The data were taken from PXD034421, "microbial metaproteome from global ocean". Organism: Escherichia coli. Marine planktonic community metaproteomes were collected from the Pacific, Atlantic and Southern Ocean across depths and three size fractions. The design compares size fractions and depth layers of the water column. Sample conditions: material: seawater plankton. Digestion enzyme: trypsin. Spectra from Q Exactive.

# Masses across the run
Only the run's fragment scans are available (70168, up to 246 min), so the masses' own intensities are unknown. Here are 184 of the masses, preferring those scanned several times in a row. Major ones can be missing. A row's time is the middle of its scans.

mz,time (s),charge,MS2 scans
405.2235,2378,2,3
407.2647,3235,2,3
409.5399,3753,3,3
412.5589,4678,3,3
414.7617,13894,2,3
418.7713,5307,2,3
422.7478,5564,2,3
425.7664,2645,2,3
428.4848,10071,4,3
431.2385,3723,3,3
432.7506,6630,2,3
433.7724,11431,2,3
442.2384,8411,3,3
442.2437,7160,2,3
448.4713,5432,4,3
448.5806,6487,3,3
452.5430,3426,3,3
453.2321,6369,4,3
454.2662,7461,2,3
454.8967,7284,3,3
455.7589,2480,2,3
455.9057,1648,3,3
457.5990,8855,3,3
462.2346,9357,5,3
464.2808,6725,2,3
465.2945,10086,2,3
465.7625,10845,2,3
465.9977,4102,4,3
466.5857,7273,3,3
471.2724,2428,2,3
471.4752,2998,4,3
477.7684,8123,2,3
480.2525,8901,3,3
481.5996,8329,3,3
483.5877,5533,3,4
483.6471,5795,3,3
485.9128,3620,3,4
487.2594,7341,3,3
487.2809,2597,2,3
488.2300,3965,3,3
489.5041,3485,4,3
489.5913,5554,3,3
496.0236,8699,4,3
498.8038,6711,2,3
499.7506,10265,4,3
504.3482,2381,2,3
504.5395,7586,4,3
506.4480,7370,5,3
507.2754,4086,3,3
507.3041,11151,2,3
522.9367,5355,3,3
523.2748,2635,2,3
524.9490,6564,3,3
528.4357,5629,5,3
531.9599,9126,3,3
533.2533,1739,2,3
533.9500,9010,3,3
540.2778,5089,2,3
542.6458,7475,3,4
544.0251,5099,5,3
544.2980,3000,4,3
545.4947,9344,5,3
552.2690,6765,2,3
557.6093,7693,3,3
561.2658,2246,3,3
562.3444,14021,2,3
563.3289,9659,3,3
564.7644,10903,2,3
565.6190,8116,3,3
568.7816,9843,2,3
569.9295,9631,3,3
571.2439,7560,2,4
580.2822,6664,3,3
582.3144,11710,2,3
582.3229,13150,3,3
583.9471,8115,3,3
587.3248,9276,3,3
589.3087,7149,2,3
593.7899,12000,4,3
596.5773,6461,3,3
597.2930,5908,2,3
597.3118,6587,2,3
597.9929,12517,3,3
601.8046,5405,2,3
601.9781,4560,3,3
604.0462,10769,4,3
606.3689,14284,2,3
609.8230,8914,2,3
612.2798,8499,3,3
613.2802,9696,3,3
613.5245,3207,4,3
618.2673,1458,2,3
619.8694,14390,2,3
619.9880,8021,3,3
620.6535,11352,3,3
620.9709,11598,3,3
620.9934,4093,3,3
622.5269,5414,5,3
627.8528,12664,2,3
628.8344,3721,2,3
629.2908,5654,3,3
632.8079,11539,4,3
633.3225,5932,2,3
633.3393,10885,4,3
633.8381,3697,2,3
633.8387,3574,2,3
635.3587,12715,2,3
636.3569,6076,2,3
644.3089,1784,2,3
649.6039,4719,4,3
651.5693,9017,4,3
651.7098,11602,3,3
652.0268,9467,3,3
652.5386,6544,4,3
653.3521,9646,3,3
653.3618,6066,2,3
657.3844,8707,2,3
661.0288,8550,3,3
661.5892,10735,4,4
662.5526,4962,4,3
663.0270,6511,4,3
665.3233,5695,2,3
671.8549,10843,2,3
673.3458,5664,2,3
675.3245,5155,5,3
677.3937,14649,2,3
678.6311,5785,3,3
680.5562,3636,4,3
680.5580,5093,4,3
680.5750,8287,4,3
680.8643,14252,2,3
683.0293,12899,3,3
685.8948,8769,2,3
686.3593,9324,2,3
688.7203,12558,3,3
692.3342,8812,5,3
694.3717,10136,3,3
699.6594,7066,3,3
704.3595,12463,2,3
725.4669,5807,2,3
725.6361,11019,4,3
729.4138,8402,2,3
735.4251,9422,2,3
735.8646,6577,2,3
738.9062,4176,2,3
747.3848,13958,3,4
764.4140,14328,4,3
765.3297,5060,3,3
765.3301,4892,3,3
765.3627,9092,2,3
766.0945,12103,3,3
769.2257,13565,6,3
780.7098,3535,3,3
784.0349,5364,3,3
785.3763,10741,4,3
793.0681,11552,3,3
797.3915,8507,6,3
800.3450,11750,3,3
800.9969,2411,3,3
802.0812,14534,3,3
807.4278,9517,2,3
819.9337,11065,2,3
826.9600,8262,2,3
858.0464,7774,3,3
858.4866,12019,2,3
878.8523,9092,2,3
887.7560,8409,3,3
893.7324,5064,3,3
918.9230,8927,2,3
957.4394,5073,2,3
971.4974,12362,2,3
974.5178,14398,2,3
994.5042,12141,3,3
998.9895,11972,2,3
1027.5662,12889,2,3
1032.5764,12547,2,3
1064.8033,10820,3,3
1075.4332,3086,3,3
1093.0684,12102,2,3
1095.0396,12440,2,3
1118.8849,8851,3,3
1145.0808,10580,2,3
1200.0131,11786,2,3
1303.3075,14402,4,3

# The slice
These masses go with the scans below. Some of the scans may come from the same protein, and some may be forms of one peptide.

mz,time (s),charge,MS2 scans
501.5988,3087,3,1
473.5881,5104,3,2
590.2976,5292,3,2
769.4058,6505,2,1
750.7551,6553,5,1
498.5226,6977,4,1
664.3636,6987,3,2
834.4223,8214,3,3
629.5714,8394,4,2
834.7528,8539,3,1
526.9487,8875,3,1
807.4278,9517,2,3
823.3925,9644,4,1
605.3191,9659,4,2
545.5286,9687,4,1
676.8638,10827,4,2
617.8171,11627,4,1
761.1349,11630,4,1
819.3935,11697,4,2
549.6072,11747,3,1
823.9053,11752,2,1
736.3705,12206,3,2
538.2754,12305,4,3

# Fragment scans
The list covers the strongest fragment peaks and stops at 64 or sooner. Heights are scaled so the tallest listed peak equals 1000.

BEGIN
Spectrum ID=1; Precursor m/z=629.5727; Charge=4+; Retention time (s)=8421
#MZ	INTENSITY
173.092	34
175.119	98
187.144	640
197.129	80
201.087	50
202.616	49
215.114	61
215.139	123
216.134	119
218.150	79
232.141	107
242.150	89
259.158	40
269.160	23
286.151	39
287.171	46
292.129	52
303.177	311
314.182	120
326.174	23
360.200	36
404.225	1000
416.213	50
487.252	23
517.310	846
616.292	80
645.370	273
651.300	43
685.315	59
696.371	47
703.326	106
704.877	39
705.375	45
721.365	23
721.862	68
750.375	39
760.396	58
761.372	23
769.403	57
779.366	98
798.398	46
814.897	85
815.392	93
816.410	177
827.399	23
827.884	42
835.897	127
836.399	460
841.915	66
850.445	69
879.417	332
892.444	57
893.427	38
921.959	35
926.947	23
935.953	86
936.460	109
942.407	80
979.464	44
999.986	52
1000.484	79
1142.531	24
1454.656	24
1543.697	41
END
Suggested sequence: SKAEAESLYQSK(me)YEELQITAGR (more likely than not) or SKAEAESLYQSKYE(me)ELQITAGR (less likely)
Peak identities, assuming the first: 175.119 y1; 232.141 y2; 303.177 y3; 404.225 y4; 202.616 y4^2; 517.310 y5; 259.158 y5^2; 645.370 y6; 704.877 y12^2; 850.445 y14^2; 216.134 b2; 287.171 b3; 416.213 b4; 487.252 b5; 616.292 b6; 703.326 b7; 816.410 b8; 979.464 b9; 750.375 b13^2; 814.897 b14^2; 879.417 b15^2; 935.953 b16^2; 999.986 b17^2; 215.114 y2-NH3; 286.151 y3-NH3; 314.182 y6-H2O^2; 696.371 y12-NH3^2; 760.396 y13-NH3^2; 841.915 y14-NH3^2; 269.160 b3-H2O; 685.315 b7-H2O; 798.398 b8-H2O; 926.947 b16-H2O^2; 173.092 internal TA; 187.144 internal IT-CO; 197.129 internal IT-H2O; 201.087 internal AE; 215.139 internal IT; 242.150 internal LQ; 292.129 internal YQ; 705.375 y12^2 isotope; 815.392 b14^2 isotope; 936.460 b16^2 isotope; 1000.484 b17^2 isotope

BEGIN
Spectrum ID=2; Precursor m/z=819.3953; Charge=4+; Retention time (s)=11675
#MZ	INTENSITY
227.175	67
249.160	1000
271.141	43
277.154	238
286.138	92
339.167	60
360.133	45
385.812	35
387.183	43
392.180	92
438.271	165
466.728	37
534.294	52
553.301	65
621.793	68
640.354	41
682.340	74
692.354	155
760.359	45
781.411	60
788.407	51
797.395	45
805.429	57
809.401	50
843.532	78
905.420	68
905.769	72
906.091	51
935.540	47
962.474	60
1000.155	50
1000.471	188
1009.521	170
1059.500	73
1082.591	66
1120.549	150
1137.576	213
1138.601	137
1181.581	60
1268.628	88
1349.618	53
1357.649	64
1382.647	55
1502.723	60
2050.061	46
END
Suggested sequence: YLDGLTAERTSQNSELNNMQDLVEDYKK (highly likely)
Peak identities: 438.271 y3; 553.301 y4; 682.340 y5; 781.411 y6; 1009.521 y8; 1137.576 y9; 1268.628 y10; 1382.647 y11; 1000.155 y26^3; 277.154 b2; 392.180 b3; 1120.549 b10; 760.359 b14-NH3^2; 249.160 a2; 286.138 internal LDG; 360.133 internal NNM

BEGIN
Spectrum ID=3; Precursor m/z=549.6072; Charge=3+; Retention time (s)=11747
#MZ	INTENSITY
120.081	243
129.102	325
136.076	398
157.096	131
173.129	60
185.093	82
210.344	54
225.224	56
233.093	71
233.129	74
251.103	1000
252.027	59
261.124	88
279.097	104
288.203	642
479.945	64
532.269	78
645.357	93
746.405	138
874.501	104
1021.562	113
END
Suggested sequence: DYSPYFKTIEDLR (almost certain)
Peak identities: 288.203 y2; 532.269 y4; 645.357 y5; 746.405 y6; 874.501 y7; 1021.562 y8; 279.097 b2; 251.103 a2; 157.096 internal SP-CO; 185.093 internal SP; 233.129 internal PY-CO; 261.124 internal PY; 120.081 imm. F; 136.076 imm. Y

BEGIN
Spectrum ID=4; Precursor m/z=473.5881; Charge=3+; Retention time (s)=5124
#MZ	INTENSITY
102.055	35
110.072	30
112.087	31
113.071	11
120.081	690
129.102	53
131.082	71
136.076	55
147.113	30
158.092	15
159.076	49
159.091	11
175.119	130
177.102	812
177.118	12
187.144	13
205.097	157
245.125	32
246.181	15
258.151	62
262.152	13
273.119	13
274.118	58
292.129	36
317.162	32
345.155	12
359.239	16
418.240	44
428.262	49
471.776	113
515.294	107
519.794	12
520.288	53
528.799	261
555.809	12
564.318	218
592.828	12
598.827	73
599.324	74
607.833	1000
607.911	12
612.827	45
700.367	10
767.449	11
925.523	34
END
Suggested sequence: GFSANSARLPGVSR (almost certain)
Peak identities: 175.119 y1; 262.152 y2; 418.240 y4; 515.294 y5; 258.151 y5^2; 428.262 y8^2; 471.776 y9^2; 528.799 y10^2; 564.318 y11^2; 607.833 y12^2; 205.097 b2; 292.129 b3; 158.092 y1-NH3; 245.125 y2-NH3; 767.449 y7-NH3; 925.523 y9-NH3; 519.794 y10-H2O^2; 520.288 y10-NH3^2; 555.809 y11-NH3^2; 598.827 y12-H2O^2; 599.324 y12-NH3^2; 274.118 b3-H2O; 345.155 b4-H2O; 177.102 a2; 131.082 internal SA-CO; 159.076 internal SA; 273.119 internal SAN; 112.087 imm. R-NH3; 120.081 imm. F

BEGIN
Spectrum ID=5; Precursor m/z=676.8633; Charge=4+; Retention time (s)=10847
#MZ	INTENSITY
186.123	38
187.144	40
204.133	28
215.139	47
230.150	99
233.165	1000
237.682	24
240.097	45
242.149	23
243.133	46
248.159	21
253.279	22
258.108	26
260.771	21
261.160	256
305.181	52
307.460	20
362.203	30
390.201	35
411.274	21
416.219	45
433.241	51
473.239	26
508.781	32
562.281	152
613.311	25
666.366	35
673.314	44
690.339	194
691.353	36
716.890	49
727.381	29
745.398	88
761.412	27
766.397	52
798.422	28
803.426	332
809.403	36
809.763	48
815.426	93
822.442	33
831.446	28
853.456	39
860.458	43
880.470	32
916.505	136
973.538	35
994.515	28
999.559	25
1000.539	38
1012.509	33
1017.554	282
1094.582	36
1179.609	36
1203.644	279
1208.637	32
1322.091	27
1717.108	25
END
Suggested sequence: FLEQQNK(cam)VLDTKWTLLQEQGTK (more likely than not)
Peak identities: 248.159 y2; 305.181 y3; 433.241 y4; 562.281 y5; 690.339 y6; 803.426 y7; 916.505 y8; 1017.554 y9; 1203.644 y10; 666.366 y11^2; 716.890 y12^2; 880.470 y15^2; 815.426 y20^3; 261.160 b2; 390.201 b3; 473.239 b7^2; 230.150 y2-H2O; 673.314 y6-NH3; 1000.539 y9-NH3; 822.442 y14-NH3^2; 233.165 a2; 362.203 a3; 187.144 internal TL-CO; 215.139 internal TL; 240.097 internal EQ-H2O; 242.149 internal LQ; 243.133 internal LE; 258.108 internal EQ

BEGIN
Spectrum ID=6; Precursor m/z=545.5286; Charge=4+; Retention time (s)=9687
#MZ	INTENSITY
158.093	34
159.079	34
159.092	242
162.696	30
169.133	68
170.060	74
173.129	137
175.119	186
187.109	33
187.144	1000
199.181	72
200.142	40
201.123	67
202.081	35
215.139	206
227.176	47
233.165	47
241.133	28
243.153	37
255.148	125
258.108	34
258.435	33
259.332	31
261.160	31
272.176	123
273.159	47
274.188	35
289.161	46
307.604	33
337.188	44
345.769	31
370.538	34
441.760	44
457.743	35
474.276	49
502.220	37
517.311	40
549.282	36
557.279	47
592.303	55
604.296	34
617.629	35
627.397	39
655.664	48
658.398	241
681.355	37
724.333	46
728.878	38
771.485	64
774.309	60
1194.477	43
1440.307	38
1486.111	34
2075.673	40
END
Suggested sequence: TLNDMRQEYEQLIAK(cam)NR (about even)
Peak identities: 175.119 y1; 289.161 y2; 474.276 y3; 273.159 y4^2; 658.398 y5; 771.485 y6; 655.664 y15^3; 215.139 b2; 158.093 y1-NH3; 441.760 y7-NH3^2; 187.144 a2; 199.181 internal LI-CO; 227.176 internal LI; 258.108 internal QE

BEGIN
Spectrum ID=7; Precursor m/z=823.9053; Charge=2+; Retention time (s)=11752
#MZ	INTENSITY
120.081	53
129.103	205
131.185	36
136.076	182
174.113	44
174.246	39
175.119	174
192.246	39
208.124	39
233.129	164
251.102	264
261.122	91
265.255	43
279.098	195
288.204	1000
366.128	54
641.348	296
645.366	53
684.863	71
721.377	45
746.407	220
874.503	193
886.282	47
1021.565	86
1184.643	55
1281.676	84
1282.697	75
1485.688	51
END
Same neutral mass as scan 3, at another charge and at about the same time. Shared peaks include that scan's b2, y2, y6, y7 and y8.
Suggested sequence: DYSPYFKTIEDLR (almost certain)
Peak identities: 175.119 y1; 288.204 y2; 746.407 y6; 874.503 y7; 1021.565 y8; 1184.643 y9; 1281.676 y10; 641.348 y10^2; 684.863 y11^2; 279.098 b2; 366.128 b3; 251.102 a2; 233.129 internal PY-CO; 261.122 internal PY; 120.081 imm. F; 136.076 imm. Y

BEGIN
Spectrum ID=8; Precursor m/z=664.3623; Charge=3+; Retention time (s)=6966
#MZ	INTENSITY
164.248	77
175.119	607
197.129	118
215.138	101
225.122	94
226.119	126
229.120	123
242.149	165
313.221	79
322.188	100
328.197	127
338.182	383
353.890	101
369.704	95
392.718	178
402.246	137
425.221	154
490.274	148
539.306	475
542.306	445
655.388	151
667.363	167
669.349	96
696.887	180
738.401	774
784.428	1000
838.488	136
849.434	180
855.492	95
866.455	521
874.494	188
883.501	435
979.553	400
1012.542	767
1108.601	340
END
Suggested sequence: RTVNALEVELQAQHNLR (almost certain)
Peak identities: 175.119 y1; 402.246 y3; 539.306 y4; 667.363 y5; 738.401 y6; 369.704 y6^2; 866.455 y7; 979.553 y8; 490.274 y8^2; 542.306 b5; 655.388 b6; 328.197 b6^2; 784.428 b7; 392.718 b7^2; 883.501 b8; 1012.542 b9; 849.434 y7-NH3; 425.221 y7-NH3^2; 229.120 internal EV; 242.149 internal LQ

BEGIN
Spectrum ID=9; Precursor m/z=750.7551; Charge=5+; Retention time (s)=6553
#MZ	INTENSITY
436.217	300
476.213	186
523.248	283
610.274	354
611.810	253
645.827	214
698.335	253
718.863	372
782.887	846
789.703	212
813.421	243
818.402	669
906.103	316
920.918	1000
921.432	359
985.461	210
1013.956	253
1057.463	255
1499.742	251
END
Suggested sequence: RLLEGEDAHLSSQQASGQSYSSREVFTSSSSSSSR with an M+2 precursor (about even) or RLLEGEDAHLSSQQASGQ(deam)SYSSREVFTSSSSSSSR with an M+1 precursor (less likely)
Peak identities, assuming the first: 436.217 y4; 523.248 y5; 610.274 y6; 920.918 y17^2; 813.421 b7; 718.863 b13^2; 782.887 b14^2; 818.402 b15^2; 906.103 b25^3; 645.827 b12-H2O^2

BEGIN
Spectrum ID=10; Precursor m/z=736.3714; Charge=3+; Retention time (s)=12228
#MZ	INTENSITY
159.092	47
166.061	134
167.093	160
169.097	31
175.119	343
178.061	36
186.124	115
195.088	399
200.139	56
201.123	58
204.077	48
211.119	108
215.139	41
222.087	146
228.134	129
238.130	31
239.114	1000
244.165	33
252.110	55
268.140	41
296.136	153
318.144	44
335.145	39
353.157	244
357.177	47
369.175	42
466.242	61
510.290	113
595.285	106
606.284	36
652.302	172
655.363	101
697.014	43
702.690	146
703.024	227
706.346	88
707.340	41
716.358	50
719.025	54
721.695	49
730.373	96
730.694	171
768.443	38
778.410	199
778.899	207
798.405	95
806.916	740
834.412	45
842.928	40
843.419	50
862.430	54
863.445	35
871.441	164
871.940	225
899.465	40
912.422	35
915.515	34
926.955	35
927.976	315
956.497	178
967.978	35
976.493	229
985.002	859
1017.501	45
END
Suggested sequence: THNLEPYFE(cam)SFINNLRR (less likely) or THNLE(cam)PYFESFINNLRR (less likely)
Peak identities, assuming the first: 175.119 y1; 510.290 y8^2; 806.916 y12^2; 871.441 y13^2; 927.976 y14^2; 985.002 y15^2; 702.690 y16^3; 239.114 b2; 353.157 b3; 466.242 b4; 595.285 b5; 655.363 y5-NH3; 768.443 y6-NH3; 915.515 y7-NH3; 798.405 y12-NH3^2; 862.430 y13-H2O^2; 976.493 y15-NH3^2; 335.145 b3-H2O; 211.119 a2; 730.373 p-H2O^3; 730.694 p-NH3^3; 200.139 internal NL-CO; 228.134 internal NL; 252.110 internal HN; 357.177 internal NLE; 703.024 y16^3 isotope; 871.940 y13^2 isotope

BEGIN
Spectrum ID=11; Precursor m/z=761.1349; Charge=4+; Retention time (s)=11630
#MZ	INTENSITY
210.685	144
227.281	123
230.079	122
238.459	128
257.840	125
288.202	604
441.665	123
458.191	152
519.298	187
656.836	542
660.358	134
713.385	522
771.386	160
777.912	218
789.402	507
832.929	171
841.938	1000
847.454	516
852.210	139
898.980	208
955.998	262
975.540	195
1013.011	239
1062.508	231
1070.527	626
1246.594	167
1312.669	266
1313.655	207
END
Suggested sequence: SKELTTEIDNN(deam)IEQISSYKSEITELR (about even) or SKELTTEIDN(deam)NIEQISSYKSEITELR (less likely) or SKELTTEIDNNIEQ(deam)ISSYKSEITELR (less likely)
Peak identities, assuming the first: 288.202 y2; 847.454 y7; 975.540 y8; 1312.669 y11; 656.836 y11^2; 713.385 y12^2; 841.938 y14^2; 955.998 y16^2; 1013.011 y17^2; 1070.527 y18^2; 660.358 b6; 789.402 b7; 1246.594 b11; 832.929 y14-H2O^2; 771.386 b7-H2O; 230.079 internal DN; 458.191 internal IDNN(deam)

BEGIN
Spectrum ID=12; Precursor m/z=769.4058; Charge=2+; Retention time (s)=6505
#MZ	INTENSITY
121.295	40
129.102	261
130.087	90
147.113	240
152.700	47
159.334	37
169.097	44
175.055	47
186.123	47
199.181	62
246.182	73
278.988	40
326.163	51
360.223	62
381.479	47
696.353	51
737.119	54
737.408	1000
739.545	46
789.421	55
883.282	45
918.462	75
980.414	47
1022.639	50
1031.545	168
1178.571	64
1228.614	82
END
Suggested sequence: LLRDYQELM(ox)NVK (almost certain)
Peak identities: 147.113 y1; 246.182 y2; 360.223 y3; 789.421 b6; 918.462 b7; 1031.545 b8; 1178.571 b9; 696.353 b11^2; 129.102 y1-H2O; 130.087 y1-NH3; 199.181 a2; 737.408 p-CH4SO^2

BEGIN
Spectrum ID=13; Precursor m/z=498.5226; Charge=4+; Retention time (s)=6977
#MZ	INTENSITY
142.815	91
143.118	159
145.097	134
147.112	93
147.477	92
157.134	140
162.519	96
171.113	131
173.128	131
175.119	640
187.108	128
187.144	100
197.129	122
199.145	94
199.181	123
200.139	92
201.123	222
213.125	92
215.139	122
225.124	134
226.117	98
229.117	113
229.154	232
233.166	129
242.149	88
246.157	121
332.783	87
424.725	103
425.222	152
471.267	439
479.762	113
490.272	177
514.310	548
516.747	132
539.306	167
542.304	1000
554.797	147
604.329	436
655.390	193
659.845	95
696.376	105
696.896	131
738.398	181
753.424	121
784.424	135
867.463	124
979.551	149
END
Same neutral mass as scan 8, at another charge and at about the same time. Recurring here: that scan's b5, b6, b7, y1, y4, y6, y8 and y8^2.
Suggested sequence: RTVNALEVELQAQHNLR (highly likely)
Peak identities: 175.119 y1; 539.306 y4; 738.398 y6; 979.551 y8; 490.272 y8^2; 554.797 y9^2; 604.329 y10^2; 867.463 y15^2; 471.267 b4; 542.304 b5; 655.390 b6; 784.424 b7; 425.222 y7-NH3^2; 659.845 y11-H2O^2; 514.310 a5; 173.128 internal TV-CO; 201.123 internal TV; 229.117 internal EV; 242.149 internal LQ

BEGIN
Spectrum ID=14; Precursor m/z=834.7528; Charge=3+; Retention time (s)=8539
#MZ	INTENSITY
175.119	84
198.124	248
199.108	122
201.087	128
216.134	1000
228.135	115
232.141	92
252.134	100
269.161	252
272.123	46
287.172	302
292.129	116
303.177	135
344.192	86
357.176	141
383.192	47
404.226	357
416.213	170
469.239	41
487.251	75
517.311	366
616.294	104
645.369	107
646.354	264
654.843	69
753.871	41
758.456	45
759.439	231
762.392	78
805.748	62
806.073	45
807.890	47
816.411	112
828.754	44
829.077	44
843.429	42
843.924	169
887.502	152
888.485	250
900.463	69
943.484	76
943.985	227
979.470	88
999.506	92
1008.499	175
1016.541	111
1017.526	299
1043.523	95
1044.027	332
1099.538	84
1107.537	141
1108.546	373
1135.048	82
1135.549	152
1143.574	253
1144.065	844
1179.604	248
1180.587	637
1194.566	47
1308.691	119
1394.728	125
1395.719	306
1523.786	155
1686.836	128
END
Suggested sequence: SKAEAESLYQSKYEELQ(deam)ITAGR (almost certain)
Peak identities: 175.119 y1; 232.141 y2; 303.177 y3; 404.226 y4; 517.311 y5; 646.354 y6; 759.439 y7; 888.485 y8; 1017.526 y9; 1180.587 y10; 1308.691 y11; 654.843 y11^2; 1395.719 y12; 1523.786 y13; 762.392 y13^2; 1686.836 y14; 843.924 y14^2; 900.463 y15^2; 943.985 y16^2; 1008.499 y17^2; 1044.027 y18^2; 1108.546 y19^2; 1144.065 y20^2; 216.134 b2; 287.172 b3; 416.213 b4; 487.251 b5; 616.294 b6; 816.411 b8; 979.470 b9; 1107.537 b10; 1194.566 b11; 807.890 b14^2; 999.506 y9-H2O; 753.871 y13-NH3^2; 1099.538 y19-H2O^2; 1135.048 y20-H2O^2; 1135.549 y20-NH3^2; 198.124 b2-H2O; 199.108 b2-NH3; 269.161 b3-H2O; 469.239 b5-H2O; 828.754 p-H2O^3; 829.077 p-NH3^3; 201.087 internal AE; 272.123 internal AEA; 292.129 internal YQ; 344.192 internal QSK

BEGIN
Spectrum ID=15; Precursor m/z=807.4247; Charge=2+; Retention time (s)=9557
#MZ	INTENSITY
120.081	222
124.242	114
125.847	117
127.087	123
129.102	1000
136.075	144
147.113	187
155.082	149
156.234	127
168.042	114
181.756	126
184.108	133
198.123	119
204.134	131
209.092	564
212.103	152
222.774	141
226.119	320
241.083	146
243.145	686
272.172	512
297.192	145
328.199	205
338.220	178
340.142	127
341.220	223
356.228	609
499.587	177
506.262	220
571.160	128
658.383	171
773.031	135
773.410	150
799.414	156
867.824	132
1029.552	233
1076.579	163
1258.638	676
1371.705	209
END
Suggested sequence: NKLNDLEEALQQAK (about even) or NKLNDLE(me)DALQQAK (less likely)
Peak identities, assuming the first: 147.113 y1; 658.383 y6; 1029.552 y9; 1371.705 y12; 243.145 b2; 356.228 b3; 129.102 y1-H2O; 328.199 y3-H2O; 226.119 b2-NH3; 338.220 b3-H2O

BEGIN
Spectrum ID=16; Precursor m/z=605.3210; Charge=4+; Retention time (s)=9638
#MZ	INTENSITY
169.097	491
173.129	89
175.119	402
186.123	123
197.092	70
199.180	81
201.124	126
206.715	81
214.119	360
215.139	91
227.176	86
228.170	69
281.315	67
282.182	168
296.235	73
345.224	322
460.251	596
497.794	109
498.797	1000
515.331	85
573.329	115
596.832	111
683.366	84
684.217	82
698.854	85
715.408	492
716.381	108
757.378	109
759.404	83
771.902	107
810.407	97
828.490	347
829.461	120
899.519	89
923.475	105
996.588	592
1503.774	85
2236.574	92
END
Suggested sequence: LKYENEVALRQSVEADIN(deam)GLR (highly likely)
Peak identities: 175.119 y1; 345.224 y3; 460.251 y4; 573.329 y5; 759.404 y7; 771.902 y14^2; 716.381 b12^2; 923.475 b16^2

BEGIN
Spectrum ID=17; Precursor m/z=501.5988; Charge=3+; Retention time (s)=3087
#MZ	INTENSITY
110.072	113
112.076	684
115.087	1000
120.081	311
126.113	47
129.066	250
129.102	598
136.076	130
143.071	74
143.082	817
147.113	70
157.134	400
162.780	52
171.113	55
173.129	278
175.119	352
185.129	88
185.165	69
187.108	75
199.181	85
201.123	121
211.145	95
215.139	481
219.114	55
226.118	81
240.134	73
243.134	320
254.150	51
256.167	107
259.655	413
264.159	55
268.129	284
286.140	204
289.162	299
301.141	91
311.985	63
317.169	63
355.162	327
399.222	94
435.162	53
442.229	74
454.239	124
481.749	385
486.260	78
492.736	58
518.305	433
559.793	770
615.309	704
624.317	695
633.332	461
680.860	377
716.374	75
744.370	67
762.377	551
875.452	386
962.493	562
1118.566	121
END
Suggested sequence: AALEK(fo)SLEDTKNR (highly likely)
Peak identities: 175.119 y1; 289.162 y2; 518.305 y4; 259.655 y4^2; 633.332 y5; 317.169 y5^2; 762.377 y6; 875.452 y7; 962.493 y8; 481.749 y8^2; 1118.566 y9; 559.793 y9^2; 624.317 y10^2; 680.860 y11^2; 454.239 y11^3; 716.374 y12^2; 143.082 b2; 256.167 b3; 744.370 y6-H2O; 115.087 a2; 157.134 internal AL-CO; 173.129 internal SL-CO; 185.129 internal AL; 201.123 internal SL; 215.139 internal LE-CO; 243.134 internal LE; 268.129 internal EK(fo)-H2O; 286.140 internal EK(fo); 399.222 internal LEK(fo)

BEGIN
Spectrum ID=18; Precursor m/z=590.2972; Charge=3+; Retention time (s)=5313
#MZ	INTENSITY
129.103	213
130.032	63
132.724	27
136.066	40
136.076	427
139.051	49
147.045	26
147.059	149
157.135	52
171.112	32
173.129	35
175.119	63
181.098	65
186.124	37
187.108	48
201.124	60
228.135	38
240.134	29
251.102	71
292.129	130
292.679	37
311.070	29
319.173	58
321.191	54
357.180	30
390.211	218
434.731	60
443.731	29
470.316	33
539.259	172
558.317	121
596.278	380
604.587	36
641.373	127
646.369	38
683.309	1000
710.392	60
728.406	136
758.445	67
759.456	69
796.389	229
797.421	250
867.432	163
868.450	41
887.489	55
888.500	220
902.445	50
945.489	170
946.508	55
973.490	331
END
Suggested sequence: unknown

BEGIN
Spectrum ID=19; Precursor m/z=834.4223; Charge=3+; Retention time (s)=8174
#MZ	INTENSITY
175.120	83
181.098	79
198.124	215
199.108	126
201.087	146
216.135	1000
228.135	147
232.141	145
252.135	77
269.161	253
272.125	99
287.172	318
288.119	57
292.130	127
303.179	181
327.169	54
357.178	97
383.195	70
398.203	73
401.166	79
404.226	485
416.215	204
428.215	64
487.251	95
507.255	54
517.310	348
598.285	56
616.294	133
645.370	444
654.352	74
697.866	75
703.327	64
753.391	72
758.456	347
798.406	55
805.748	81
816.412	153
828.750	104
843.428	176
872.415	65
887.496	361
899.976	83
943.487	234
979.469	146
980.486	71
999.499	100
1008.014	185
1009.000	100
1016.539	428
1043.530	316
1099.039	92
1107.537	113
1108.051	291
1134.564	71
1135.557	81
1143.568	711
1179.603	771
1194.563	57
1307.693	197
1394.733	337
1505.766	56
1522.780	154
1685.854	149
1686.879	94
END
Relative to scan 14, the neutral mass is about 0.99 Da lighter. The peaks in common include scan 14's b9, b10, b11, y1, y2, y3, y4 and y5. Moved by the same mass: scan 14's y6 to 645.370, y7 to 758.456, y8 to 887.496, y9 to 1016.539, y10 to 1179.603.
Suggested sequence: SKAEAESLYQSKYEELQITAGR (almost certain)
Peak identities: 175.120 y1; 232.141 y2; 303.179 y3; 404.226 y4; 517.310 y5; 645.370 y6; 758.456 y7; 887.496 y8; 1016.539 y9; 1179.603 y10; 1307.693 y11; 654.352 y11^2; 1394.733 y12; 697.866 y12^2; 1522.780 y13; 1685.854 y14; 843.428 y14^2; 899.976 y15^2; 943.487 y16^2; 1008.014 y17^2; 1043.530 y18^2; 1108.051 y19^2; 1143.568 y20^2; 216.135 b2; 287.172 b3; 416.215 b4; 487.251 b5; 616.294 b6; 703.327 b7; 816.412 b8; 979.469 b9; 1107.537 b10; 1194.563 b11; 872.415 b15^2; 1135.557 b20^2; 1505.766 y13-NH3; 753.391 y13-NH3^2; 1099.039 y19-H2O^2; 1134.564 y20-H2O^2; 198.124 b2-H2O; 199.108 b2-NH3; 269.161 b3-H2O; 398.203 b4-H2O; 598.285 b6-H2O; 798.406 b8-H2O; 828.750 p-NH3^3; 201.087 internal AE; 272.125 internal AEA; 288.119 internal AES; 292.130 internal YQ; 401.166 internal AEAE; 507.255 internal YQSK

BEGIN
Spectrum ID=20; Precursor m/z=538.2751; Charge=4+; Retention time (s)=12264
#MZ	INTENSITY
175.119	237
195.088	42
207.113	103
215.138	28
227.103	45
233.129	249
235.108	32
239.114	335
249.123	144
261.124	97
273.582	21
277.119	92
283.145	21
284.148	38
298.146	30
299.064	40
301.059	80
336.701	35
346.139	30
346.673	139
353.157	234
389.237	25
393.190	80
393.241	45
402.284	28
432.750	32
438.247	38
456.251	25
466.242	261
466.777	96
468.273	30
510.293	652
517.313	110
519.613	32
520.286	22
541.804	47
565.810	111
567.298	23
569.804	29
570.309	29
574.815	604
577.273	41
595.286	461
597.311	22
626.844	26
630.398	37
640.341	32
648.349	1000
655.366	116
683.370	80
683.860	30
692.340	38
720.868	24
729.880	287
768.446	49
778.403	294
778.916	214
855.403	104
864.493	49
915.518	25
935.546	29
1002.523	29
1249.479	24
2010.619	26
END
Suggested sequence: THNLEPYFESFINNLRR (almost certain)
Peak identities: 175.119 y1; 336.701 y5^2; 393.241 y6^2; 466.777 y7^2; 510.293 y8^2; 574.815 y9^2; 648.349 y10^2; 729.880 y11^2; 778.403 y12^2; 239.114 b2; 353.157 b3; 466.242 b4; 595.286 b5; 298.146 b5^2; 692.340 b6; 346.673 b6^2; 855.403 b7; 655.366 y5-NH3; 768.446 y6-NH3; 915.518 y7-NH3; 565.810 y9-H2O^2; 577.273 b5-H2O; 438.247 a4; 207.113 internal SF-CO; 227.103 internal EP; 233.129 internal PY-CO; 235.108 internal SF; 249.123 internal FE-CO; 261.124 internal PY; 277.119 internal FE

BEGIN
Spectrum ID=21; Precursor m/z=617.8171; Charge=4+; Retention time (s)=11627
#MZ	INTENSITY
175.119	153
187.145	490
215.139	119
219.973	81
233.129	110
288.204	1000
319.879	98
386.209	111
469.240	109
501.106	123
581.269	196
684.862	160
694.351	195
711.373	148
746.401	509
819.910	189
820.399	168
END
Relative to scan 7, this peptide measures about 821.44 Da heavier. The peaks in common include that scan's y1, y2, y6 and y11^2.
Suggested sequence: (pyro)-QRPSEIKDYSPYFKTIEDLR (highly likely)
Peak identities: 175.119 y1; 288.204 y2; 746.401 y6; 684.862 y11^2; 581.269 b5; 694.351 b6; 469.240 b8^2; 187.145 internal TI-CO; 215.139 internal TI

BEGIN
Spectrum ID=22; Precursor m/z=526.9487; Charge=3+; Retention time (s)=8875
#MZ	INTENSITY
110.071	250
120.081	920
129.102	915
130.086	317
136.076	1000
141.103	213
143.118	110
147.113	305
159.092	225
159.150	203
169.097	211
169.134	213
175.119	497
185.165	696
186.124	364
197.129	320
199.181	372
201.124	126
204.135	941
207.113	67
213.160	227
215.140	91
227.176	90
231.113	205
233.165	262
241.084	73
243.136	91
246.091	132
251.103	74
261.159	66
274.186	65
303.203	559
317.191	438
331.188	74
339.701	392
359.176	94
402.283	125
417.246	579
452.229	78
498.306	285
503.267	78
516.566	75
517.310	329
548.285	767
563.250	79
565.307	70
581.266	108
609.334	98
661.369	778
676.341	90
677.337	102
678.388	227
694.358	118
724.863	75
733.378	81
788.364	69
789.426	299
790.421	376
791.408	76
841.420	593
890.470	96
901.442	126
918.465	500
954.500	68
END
Suggested sequence: no reliable match

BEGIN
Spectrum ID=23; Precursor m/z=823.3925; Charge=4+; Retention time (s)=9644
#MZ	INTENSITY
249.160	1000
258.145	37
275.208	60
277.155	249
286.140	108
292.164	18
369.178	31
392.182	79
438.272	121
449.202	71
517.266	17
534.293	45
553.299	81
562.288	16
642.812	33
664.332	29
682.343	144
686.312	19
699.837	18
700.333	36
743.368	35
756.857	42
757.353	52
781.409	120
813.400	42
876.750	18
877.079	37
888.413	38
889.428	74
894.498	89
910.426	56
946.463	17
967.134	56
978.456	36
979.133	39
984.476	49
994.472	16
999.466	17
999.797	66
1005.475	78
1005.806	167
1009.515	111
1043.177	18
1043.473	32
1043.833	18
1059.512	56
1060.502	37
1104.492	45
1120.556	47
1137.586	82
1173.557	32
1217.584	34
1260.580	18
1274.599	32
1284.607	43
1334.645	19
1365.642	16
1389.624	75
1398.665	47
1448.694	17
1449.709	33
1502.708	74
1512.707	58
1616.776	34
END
Compared with scan 2, this peptide measures about 15.99 Da heavier. Recurring here: scan 2's b3, b10, y3, y4, y5, y6, y8 and y9. Shifted by that mass, divided by the ion's charge: scan 2's y10 to 1284.607, y11 to 1398.665, y26^3 to 1005.475.
Suggested sequence: YLDGLTAERTSQNSELNNM(ox)QDLVEDYKK (almost certain)
Peak identities: 275.208 y2; 438.272 y3; 553.299 y4; 682.343 y5; 781.409 y6; 894.498 y7; 1009.515 y8; 1137.586 y9; 1284.607 y10; 642.812 y10^2; 1398.665 y11; 699.837 y11^2; 1512.707 y12; 756.857 y12^2; 813.400 y13^2; 978.456 y16^2; 876.750 y22^3; 910.426 y23^3; 967.134 y25^3; 1005.475 y26^3; 1043.177 y27^3; 277.155 b2; 392.182 b3; 449.202 b4; 562.288 b5; 1120.556 b10; 1449.709 b13; 664.332 y5-H2O; 946.463 y16-CH4SO^2; 249.160 a2; 534.293 a5; 286.140 internal LDG; 292.164 internal YK; 757.353 y12^2 isotope; 877.079 y22^3 isotope; 1005.806 y26^3 isotope

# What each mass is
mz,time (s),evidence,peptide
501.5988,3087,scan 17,AALEK(fo)SLEDTKNR
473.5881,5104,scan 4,GFSANSARLPGVSR
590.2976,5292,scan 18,unlabelled
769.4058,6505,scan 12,LLRDYQELM(ox)NVK
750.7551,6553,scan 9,RLLEGEDAHLSSQQASGQSYSSREVFTSSSSSSSR with an M+2 precursor (uncertain)
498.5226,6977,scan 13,RTVNALEVELQAQHNLR
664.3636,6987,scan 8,RTVNALEVELQAQHNLR
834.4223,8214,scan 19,SKAEAESLYQSKYEELQITAGR
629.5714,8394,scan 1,SKAEAESLYQSK(me)YEELQITAGR (site uncertain)
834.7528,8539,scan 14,SKAEAESLYQSKYEELQ(deam)ITAGR
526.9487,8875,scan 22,unlabelled
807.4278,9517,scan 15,NKLNDLEEALQQAK (uncertain)
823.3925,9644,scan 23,YLDGLTAERTSQNSELNNM(ox)QDLVEDYKK
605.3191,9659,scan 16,LKYENEVALRQSVEADIN(deam)GLR
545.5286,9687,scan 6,TLNDMRQEYEQLIAK(cam)NR (only a guess)
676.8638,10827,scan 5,FLEQQNK(cam)VLDTKWTLLQEQGTK (uncertain)
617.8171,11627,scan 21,(pyro)-QRPSEIKDYSPYFKTIEDLR
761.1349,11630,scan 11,SKELTTEIDNN(deam)IEQISSYKSEITELR (site uncertain)
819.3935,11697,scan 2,YLDGLTAERTSQNSELNNMQDLVEDYKK
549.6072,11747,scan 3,DYSPYFKTIEDLR
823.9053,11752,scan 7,DYSPYFKTIEDLR
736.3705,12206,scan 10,THNLEPYFE(cam)SFINNLRR (only a guess)
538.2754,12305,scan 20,THNLEPYFESFINNLRR